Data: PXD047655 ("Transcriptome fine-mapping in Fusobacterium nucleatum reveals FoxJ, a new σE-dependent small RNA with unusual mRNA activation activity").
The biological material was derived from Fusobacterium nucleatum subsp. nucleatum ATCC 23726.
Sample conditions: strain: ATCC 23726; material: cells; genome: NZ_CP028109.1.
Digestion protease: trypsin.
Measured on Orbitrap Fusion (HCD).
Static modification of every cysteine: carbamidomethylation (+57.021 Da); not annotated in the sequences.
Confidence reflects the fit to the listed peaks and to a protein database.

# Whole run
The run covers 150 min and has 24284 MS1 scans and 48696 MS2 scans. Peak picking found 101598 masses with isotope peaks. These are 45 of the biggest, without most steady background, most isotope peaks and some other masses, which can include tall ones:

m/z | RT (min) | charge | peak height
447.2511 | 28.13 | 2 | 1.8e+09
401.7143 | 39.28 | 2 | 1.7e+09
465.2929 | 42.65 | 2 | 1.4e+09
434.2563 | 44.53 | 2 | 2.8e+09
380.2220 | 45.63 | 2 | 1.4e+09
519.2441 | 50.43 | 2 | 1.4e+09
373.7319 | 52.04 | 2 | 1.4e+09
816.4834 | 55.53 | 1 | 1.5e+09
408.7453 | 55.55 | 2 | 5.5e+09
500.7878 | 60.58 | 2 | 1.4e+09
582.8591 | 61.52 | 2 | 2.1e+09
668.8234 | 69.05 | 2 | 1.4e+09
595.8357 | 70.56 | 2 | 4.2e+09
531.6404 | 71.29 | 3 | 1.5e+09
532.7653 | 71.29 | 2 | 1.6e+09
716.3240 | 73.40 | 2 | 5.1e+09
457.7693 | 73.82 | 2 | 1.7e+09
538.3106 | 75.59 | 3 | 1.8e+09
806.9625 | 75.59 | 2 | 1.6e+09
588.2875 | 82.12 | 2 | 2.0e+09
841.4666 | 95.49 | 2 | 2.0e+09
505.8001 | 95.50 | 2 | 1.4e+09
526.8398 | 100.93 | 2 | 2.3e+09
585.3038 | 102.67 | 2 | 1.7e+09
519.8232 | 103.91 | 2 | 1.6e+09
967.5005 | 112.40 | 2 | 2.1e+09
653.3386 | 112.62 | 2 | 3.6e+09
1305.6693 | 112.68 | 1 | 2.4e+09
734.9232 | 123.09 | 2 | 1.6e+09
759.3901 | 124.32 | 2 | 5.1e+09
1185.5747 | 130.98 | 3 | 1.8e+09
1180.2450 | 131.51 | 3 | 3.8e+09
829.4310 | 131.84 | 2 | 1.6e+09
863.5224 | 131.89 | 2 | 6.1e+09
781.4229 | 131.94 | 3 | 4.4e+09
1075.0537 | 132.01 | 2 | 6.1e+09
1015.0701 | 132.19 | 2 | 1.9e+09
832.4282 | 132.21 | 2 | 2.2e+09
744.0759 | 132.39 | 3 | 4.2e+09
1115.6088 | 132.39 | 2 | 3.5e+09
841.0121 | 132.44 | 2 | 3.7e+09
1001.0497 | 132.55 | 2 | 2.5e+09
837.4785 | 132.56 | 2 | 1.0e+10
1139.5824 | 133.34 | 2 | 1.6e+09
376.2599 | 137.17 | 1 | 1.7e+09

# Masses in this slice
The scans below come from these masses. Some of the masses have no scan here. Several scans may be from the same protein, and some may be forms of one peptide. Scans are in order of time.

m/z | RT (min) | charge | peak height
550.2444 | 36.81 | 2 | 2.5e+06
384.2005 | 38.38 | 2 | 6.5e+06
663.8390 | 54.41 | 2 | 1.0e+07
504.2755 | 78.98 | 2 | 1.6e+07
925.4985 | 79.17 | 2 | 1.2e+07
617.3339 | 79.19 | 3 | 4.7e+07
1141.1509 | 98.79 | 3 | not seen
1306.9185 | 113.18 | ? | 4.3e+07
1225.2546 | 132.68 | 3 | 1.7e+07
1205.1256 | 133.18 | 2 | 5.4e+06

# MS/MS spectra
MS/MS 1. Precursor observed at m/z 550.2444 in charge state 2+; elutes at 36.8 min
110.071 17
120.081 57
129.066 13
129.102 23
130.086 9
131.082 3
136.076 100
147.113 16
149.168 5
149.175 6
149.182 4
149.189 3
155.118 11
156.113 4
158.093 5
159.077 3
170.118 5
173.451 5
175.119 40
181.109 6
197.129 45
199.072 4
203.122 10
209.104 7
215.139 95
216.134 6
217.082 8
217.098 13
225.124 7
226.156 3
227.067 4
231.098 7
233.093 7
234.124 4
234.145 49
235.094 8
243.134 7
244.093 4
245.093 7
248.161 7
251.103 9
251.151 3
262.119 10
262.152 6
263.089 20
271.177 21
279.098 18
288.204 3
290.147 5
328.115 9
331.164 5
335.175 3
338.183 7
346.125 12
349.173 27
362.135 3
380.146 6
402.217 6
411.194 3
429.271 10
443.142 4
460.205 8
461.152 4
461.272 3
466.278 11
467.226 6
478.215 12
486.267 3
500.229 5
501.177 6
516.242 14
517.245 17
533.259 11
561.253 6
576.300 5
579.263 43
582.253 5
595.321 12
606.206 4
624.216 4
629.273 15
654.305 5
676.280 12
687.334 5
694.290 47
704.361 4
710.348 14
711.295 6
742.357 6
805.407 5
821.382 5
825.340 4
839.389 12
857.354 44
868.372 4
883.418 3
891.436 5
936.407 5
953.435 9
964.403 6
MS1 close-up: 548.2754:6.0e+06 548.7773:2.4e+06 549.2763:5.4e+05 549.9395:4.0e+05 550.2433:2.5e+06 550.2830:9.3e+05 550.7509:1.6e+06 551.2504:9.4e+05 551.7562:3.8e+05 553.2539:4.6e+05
Shortlist:
- EIYDTEDSK, 99%
Source protein: DUF2194 domain-containing protein (HMPREF0397_0704, D5RBW9)
Fragment ions: imm Y = 136.076; a2+ = 215.139; y2+ = 234.145; y6+ = 694.290; y7+ = 857.354; y5+ = 579.263; y3+ = 349.173; y1-H2O+ = 129.102; internal YD = 279.098; y1+ = 147.113; y6-H2O+ = 676.280; internal DTE = 346.125; y4+ = 478.215; y1-NH3+ = 130.086; internal YD-CO = 251.103; internal DTE-H2O = 328.115; y4-H2O+ = 460.205; internal DT = 217.082; b2+ = 243.134; b2-H2O+ = 225.124; y4-NH3++ = 231.098; y2-H2O+ = 216.134; y5-H2O+ = 561.253; internal YDT = 380.146; y3-H2O+ = 331.164; internal DT-H2O = 199.072; internal DTED = 461.152; internal YDT-H2O = 362.135
Probable second peptide in the scan: FNEDEYRK, charge 2, m/z 550.76; its peaks: b2+ = 262.119; y3+ = 466.278; y4+ = 595.321; y5+ = 710.348; y6+ = 839.389; y7+ = 953.435

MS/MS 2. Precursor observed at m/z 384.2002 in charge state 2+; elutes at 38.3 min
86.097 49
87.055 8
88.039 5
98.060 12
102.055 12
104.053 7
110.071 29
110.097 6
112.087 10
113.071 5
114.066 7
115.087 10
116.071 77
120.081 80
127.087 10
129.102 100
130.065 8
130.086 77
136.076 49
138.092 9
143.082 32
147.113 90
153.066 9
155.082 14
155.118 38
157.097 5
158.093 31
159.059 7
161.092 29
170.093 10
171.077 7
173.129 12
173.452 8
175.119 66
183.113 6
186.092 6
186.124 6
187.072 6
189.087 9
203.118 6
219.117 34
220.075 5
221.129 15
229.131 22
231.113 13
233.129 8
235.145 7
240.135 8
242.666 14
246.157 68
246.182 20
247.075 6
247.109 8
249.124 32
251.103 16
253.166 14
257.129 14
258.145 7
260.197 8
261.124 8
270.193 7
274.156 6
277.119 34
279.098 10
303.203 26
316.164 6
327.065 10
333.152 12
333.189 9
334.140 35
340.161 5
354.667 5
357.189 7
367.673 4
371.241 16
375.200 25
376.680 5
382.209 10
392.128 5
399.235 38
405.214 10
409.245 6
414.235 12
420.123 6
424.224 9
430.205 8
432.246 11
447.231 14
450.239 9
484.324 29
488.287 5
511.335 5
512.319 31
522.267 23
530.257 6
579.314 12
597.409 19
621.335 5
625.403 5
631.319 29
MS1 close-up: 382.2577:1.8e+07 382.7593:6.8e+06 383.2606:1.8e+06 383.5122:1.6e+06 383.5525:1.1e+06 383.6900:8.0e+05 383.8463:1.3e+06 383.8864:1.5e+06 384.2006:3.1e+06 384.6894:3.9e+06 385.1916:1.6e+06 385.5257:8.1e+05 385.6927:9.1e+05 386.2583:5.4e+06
Shortlist:
- STFEGVK, 98%
Source protein: DUF2194 domain-containing protein (HMPREF0397_0704, D5RBW9)
Fragment ions: y1-H2O+ = 129.102; y1+ = 147.113; imm F = 120.081; y1-NH3+ = 130.086; internal FEG = 334.140; a2+ = 161.092; y3+ = 303.203; p-H2O++ = 375.200; y2+ = 246.182; imm E = 102.055; y4-H2O+ = 414.235; y5+ = 579.314; y4+ = 432.246; b2+ = 189.087; b2-H2O+ = 171.077

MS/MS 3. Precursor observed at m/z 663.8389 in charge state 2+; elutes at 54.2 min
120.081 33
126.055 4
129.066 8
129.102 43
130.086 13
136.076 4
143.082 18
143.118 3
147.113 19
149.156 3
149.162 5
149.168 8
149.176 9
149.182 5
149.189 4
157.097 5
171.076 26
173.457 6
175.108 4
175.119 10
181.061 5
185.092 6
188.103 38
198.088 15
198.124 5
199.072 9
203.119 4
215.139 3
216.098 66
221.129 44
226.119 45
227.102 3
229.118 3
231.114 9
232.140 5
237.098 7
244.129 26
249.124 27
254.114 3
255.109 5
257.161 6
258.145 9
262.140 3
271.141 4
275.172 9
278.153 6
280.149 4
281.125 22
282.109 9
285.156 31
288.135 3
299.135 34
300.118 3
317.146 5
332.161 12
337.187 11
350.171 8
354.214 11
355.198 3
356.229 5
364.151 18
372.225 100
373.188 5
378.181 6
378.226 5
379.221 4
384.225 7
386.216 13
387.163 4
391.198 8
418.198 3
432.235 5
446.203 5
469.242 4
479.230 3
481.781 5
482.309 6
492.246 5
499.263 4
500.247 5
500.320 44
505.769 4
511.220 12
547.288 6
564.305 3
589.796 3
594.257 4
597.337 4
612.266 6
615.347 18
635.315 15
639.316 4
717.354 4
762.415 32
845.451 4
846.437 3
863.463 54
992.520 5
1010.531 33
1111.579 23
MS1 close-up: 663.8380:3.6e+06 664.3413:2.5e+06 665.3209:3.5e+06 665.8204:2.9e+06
Shortlist:
- NTTFTFDKPQK, 99%
Source protein: DUF2194 domain-containing protein (HMPREF0397_0704, D5RBW9)
Fragment ions: y3+ = 372.225; b2+ = 216.098; y7+ = 863.463; internal PQ = 226.119; y4+ = 500.320; internal TF-CO = 221.129; y1-H2O+ = 129.102; a2+ = 188.103; b3-H2O+ = 299.135; imm F = 120.081; y8+ = 1010.531; y6+ = 762.415; internal TF = 249.124; internal DK = 244.129; y9+ = 1111.579; y1+ = 147.113; internal TFD = 364.151; y5+ = 615.347; b2-H2O+ = 198.088; y1-NH3+ = 130.086; internal FTFD = 511.220; internal TTF-H2O = 332.161; y3-H2O+ = 354.214; b2-NH3+ = 199.072; y2+ = 275.172; y2-NH3+ = 258.145; internal TF-H2O = 231.114; internal TTF = 350.171; internal FDK = 391.198; y2-H2O+ = 257.161; y9-H2O++ = 547.288; y4-H2O+ = 482.309; b4-H2O+ = 446.203; y8-H2O+ = 992.520; b3+ = 317.146; internal TFDK = 492.246; internal PQ-CO = 198.124; y7++ = 432.235; y8++ = 505.769; y5-H2O+ = 597.337; y7-H2O+ = 845.451; internal DKPQ = 469.242; y3-NH3+ = 355.198; y7-NH3+ = 846.437; b3-NH3+ = 300.118

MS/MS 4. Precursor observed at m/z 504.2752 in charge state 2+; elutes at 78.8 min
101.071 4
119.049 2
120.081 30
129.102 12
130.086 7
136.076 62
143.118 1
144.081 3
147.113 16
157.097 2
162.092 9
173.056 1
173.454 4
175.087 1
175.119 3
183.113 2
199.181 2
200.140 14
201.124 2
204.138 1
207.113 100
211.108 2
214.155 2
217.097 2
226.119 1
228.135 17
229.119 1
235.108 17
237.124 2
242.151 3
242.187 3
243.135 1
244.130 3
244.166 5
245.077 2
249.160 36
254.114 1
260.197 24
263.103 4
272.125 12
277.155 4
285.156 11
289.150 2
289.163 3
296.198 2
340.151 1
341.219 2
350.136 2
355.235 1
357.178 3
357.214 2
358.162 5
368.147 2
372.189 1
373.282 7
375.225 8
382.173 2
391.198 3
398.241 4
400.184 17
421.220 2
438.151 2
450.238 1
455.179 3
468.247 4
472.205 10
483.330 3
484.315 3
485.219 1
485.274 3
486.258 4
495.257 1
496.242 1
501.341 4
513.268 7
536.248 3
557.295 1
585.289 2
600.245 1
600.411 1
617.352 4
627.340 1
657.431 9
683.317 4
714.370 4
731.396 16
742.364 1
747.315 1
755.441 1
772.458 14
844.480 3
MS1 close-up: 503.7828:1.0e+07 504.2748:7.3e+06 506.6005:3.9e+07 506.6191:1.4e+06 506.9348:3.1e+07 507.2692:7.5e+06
Shortlist:
- YINIEDLK, 90%
Source protein: DUF2194 domain-containing protein (HMPREF0397_0704, D5RBW9)
Fragment ions: imm Y = 136.076; a2+ = 249.160; y2+ = 260.197; y1+ = 147.113; y6+ = 731.396; y1-H2O+ = 129.102; internal NIED = 472.205; y3+ = 375.225; y1-NH3+ = 130.086; internal IED = 358.162; y6-NH3+ = 714.370; y4-H2O+ = 486.258; y5+ = 617.352; b2+ = 277.155; y7+ = 844.480; b3+ = 391.198; y2-H2O+ = 242.187; internal NIE = 357.178; y3-H2O+ = 357.214; internal INI = 341.219; internal IED-H2O = 340.151
Probable second peptide in the scan: SFDGVQILK, charge 2, m/z 503.78; its peaks: b2+ = 235.108; b3+ = 350.136; y3+ = 373.282; y4+ = 501.341; y5+ = 600.411; y6+ = 657.431; y7+ = 772.458

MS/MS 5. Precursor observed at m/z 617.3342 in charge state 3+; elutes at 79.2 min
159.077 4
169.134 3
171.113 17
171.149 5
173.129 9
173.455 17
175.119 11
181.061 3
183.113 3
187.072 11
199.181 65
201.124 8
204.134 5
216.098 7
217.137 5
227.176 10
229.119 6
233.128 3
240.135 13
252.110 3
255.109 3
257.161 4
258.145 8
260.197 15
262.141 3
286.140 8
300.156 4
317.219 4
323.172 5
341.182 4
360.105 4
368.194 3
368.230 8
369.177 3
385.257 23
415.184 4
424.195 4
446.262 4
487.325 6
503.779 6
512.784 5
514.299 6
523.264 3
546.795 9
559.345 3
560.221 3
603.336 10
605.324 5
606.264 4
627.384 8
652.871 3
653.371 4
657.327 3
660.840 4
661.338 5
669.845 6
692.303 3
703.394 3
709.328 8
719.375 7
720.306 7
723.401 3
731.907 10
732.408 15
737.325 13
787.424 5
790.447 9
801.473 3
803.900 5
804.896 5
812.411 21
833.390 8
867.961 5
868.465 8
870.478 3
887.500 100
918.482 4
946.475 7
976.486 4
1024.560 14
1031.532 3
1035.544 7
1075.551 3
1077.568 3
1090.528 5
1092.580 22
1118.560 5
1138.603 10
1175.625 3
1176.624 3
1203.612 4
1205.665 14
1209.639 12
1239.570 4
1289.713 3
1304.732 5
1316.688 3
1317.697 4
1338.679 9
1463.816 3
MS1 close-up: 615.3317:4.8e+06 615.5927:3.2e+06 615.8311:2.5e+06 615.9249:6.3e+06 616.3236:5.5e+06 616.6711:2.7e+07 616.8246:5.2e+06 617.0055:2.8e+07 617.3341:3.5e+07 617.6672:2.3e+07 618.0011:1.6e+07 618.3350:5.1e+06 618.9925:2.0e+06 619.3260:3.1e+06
Shortlist:
- LIGEVEANHPYLEPIR, 99%
Source protein: DUF2194 domain-containing protein (HMPREF0397_0704, D5RBW9)
Fragment ions: y7+ = 887.500; a2+ = 199.181; y3+ = 385.257; y14++ = 812.411; internal IG = 171.113; y8+ = 1024.560; y10+ = 1209.639; internal GE = 187.072; y1+ = 175.119; y9+ = 1138.603; b2+ = 227.176; y6+ = 790.447; y11+ = 1338.679; internal GEV = 286.140; y5+ = 627.384; y3-NH3+ = 368.230; y12++ = 719.375; y4+ = 514.299; y11++ = 669.845; y8-H2O++ = 503.779; internal EV = 229.119; y10++ = 605.324; y14-NH3++ = 803.900; y8++ = 512.784; y11-NH3++ = 661.338; y11-H2O++ = 660.840; internal IGE = 300.156; internal GE-CO = 159.077; internal GEVE = 415.184; internal NH = 252.110; y7-NH3+ = 870.478
Probable second peptide in the scan: LSDDEIIEIGK, charge 2, m/z 616.33; its peaks: b2+ = 201.124; y2+ = 204.134; y3+ = 317.219; y4+ = 446.262; y5+ = 559.345; b5+ = 560.221; y7+ = 801.473; y9+ = 1031.532; y10+ = 1118.560

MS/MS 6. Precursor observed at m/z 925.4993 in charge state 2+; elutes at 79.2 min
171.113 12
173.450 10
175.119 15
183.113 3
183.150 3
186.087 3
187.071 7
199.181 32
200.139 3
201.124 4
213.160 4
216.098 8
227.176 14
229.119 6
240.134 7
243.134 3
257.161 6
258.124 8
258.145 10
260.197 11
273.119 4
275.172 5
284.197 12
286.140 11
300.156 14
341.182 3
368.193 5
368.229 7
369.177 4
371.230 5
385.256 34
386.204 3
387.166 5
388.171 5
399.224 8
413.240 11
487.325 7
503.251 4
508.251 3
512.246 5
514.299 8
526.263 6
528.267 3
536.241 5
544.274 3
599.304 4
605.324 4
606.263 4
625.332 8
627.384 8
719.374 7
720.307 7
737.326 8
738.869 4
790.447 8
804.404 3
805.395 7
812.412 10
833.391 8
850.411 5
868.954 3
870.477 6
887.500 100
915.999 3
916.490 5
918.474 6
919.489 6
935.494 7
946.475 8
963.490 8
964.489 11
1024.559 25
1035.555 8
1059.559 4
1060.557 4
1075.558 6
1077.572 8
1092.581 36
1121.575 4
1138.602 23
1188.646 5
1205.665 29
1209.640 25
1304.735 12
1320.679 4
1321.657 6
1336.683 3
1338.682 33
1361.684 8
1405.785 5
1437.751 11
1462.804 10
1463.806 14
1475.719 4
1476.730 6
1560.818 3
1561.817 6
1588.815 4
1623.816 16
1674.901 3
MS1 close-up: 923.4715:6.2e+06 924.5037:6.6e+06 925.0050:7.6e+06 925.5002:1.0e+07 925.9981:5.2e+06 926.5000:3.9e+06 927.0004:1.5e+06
Same neutral mass as scan 5, at another charge and at about the same time. The peaks in common include that scan's y7+, y8+, y9+, y10+, y10++, y11+, y12++ and y14++.
Shortlist:
- LIGEVEANHPYLEPIR, 99%
Source protein: DUF2194 domain-containing protein (HMPREF0397_0704, D5RBW9)
Fragment ions: y7+ = 887.500; y3+ = 385.256; y11+ = 1338.682; a2+ = 199.181; y10+ = 1209.640; y8+ = 1024.559; y9+ = 1138.602; y14+ = 1623.816; y1+ = 175.119; b2+ = 227.176; internal IGE = 300.156; b3+ = 284.197; b4+ = 413.240; internal GEV = 286.140; y12+ = 1437.751; y14++ = 812.412; b9+ = 963.490; y5+ = 627.384; y6+ = 790.447; y4+ = 514.299; internal IGEV = 399.224; y12++ = 719.374; internal GE = 187.071; y3-NH3+ = 368.229; a9+ = 935.494; y11-NH3+ = 1321.657; internal EV = 229.119; y7-NH3+ = 870.477; p-H2O++ = 916.490; y11-H2O+ = 1320.679; y10++ = 605.324; y9-NH3+ = 1121.575; internal EV-CO = 201.124; internal PYLE = 503.251; internal LE = 243.134; b12+ = 1336.683; y15++ = 868.954; internal AN = 186.087
Probable second peptide in the scan: LGSQGTVLGGGRYDNLLK, charge 2, m/z 924.50; its peaks: b2+ = 171.113; b3+ = 258.145; y2+ = 260.197; b4+ = 386.204; y4+ = 487.325; b6+ = 544.274; y9+ = 1035.555; y10+ = 1092.581; y11+ = 1205.665; y12+ = 1304.735; b14+ = 1361.684; y13+ = 1405.785; y14+ = 1462.804; b15+ = 1475.719; b16+ = 1588.815

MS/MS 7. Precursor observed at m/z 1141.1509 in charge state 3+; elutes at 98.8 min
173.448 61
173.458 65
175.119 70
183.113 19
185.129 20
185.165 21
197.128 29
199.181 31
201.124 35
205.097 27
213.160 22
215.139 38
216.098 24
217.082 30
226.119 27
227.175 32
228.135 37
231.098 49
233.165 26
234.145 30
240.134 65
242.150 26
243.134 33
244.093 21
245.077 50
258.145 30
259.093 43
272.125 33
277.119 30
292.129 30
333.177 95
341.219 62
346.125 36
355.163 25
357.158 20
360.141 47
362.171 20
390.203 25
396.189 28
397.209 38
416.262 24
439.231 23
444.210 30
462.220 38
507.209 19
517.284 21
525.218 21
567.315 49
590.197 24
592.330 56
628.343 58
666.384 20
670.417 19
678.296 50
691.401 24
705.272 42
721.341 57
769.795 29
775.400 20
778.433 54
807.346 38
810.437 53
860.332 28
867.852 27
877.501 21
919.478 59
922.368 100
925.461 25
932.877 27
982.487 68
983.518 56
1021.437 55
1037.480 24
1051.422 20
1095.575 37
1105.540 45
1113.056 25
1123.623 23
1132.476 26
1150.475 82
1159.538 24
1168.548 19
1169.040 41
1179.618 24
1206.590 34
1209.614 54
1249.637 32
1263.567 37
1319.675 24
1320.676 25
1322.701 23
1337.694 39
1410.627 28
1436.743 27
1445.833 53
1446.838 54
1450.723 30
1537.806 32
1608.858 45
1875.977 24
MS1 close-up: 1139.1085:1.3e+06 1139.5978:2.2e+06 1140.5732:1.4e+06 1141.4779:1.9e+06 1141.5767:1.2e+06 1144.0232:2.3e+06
Shortlist:
- FGSEEEKDENEDELTEEFIEVDESEEKGE via the M+1 peak, 99%
Source protein: CDP-diacylglycerol--serine O-phosphatidyltransferase (pssA, D5RA33)
Fragment ions: y3+ = 333.177; y10+ = 1150.475; y9+ = 1021.437; y6+ = 678.296; internal TEE = 360.141; b12++ = 705.272; y4+ = 462.220; b7+ = 807.346; y11+ = 1263.567; internal SEE = 346.125; b3+ = 292.129; y4-H2O+ = 444.210; b13++ = 769.795; y12+ = 1410.627; b15-H2O++ = 867.852; b2+ = 205.097; y10-H2O+ = 1132.476; internal EFI = 390.203; b9+ = 1051.422; internal TEEF = 507.209

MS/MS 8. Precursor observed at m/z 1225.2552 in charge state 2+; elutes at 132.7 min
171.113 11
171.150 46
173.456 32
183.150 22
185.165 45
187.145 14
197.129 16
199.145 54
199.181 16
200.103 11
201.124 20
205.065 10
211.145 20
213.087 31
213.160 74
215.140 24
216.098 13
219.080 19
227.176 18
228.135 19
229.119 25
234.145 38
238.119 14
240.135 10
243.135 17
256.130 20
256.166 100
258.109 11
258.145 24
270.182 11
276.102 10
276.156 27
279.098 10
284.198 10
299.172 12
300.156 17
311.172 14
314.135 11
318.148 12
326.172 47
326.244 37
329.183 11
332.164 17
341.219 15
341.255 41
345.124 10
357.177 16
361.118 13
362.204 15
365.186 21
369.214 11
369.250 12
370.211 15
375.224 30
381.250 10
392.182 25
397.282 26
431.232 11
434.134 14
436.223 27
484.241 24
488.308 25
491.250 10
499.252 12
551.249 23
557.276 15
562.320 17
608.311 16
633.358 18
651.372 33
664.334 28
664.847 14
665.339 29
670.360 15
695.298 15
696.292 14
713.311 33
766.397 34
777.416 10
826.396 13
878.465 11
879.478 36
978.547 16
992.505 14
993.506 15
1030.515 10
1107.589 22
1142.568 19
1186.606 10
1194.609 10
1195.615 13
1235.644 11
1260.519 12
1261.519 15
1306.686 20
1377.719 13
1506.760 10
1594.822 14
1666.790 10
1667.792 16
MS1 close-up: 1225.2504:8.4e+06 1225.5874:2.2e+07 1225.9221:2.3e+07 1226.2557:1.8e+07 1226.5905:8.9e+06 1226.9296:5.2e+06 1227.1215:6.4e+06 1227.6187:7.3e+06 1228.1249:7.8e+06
Shortlist: no confident match
Several fragments fit a peptide of similar m/z: VVGIPGTIDNDICGTDFTLGFDTCLNTILDAMSK, charge 3, m/z 1225.26; its peaks: b2+ = 199.145; y2+ = 234.145; b3+ = 256.166; y3+ = 365.186; b4+ = 369.250; y4+ = 436.223; y5+ = 551.249; y6+ = 664.334; y7+ = 777.416; y8+ = 878.465; y9+ = 992.505

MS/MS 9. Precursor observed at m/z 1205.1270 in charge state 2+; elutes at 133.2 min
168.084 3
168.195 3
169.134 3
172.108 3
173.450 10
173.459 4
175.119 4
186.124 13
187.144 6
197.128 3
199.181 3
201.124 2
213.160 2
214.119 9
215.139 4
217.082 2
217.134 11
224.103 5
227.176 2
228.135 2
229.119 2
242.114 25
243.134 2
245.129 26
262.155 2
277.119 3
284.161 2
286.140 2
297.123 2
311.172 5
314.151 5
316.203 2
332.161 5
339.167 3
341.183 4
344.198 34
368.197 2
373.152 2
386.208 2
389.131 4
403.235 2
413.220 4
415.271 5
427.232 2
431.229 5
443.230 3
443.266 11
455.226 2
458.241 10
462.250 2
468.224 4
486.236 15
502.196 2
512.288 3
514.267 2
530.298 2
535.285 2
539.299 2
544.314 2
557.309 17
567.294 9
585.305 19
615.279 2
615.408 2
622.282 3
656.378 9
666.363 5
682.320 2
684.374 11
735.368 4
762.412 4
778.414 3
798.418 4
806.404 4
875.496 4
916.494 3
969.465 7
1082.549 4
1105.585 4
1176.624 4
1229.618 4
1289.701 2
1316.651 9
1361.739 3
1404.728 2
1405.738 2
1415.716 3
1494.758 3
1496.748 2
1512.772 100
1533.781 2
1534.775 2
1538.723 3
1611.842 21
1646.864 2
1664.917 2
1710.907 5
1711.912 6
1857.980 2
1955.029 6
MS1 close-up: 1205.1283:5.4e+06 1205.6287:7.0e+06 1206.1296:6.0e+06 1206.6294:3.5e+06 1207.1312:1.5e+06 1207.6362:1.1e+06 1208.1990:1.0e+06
Shortlist:
- NVPGSPFVVPVSFLYALCGVMR, 99%
Source protein: CDP-diacylglycerol--serine O-phosphatidyltransferase (pssA, D5RA33)
Fragment ions: y13+ = 1512.772; internal PFV = 344.198; internal PGS = 242.114; y14+ = 1611.842; internal PGSPFV = 585.305; internal PGSPF = 486.236; a2+ = 186.124; internal PFVV = 443.266; b2+ = 214.119; y11+ = 1316.651; y8+ = 969.465; y15+ M+1 = 1711.912; y17+ = 1955.029; internal SPFV = 431.229; internal PGS-H2O = 224.103; internal SPF = 332.161; y15+ = 1710.907; b3+ = 311.172; internal SPF-H2O = 314.151; y1+ = 175.119; internal VPGS = 341.183; y6+ = 735.368; y7+ = 806.404; y9+ = 1082.549; y10+ = 1229.618; b8+ = 798.418; internal PGSP = 339.167; y5+ = 622.282; y12+ = 1415.716; y13-H2O+ = 1494.758; y4+ = 462.250; internal PVSFL = 544.314; y16+ = 1857.980; b7-NH3+ = 682.320; b4+ = 368.197; a5+ = 427.232; internal PVS = 284.161; b5+ = 455.226

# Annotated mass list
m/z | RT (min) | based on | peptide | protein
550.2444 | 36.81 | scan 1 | EIYDTEDSK | DUF2194 domain-containing protein (D5RBW9)
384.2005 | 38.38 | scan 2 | STFEGVK | DUF2194 domain-containing protein (D5RBW9)
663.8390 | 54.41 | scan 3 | NTTFTFDKPQK | DUF2194 domain-containing protein (D5RBW9)
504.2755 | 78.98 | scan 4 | YINIEDLK | DUF2194 domain-containing protein (D5RBW9)
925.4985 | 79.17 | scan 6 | LIGEVEANHPYLEPIR | DUF2194 domain-containing protein (D5RBW9)
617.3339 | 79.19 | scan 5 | LIGEVEANHPYLEPIR | DUF2194 domain-containing protein (D5RBW9)
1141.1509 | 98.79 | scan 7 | FGSEEEKDENEDELTEEFIEVDESEEKGE via the M+1 peak | pssA
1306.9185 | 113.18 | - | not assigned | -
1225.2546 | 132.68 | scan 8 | not assigned | -
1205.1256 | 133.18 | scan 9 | NVPGSPFVVPVSFLYALCGVMR | pssA

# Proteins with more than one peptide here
- Scans 1, 2, 3, 4, 5 and 6: 5 peptides of DUF2194 domain-containing protein (HMPREF0397_0704, D5RBW9). These scans cover residues 53-63, 123-129, 518-533, 541-548 and 590-598 of its 618 residues.
- Scans 7 and 9: 2 peptides of CDP-diacylglycerol--serine O-phosphatidyltransferase (pssA, D5RA33). These scans cover residues 103-124 and 248-276 of its 276 residues.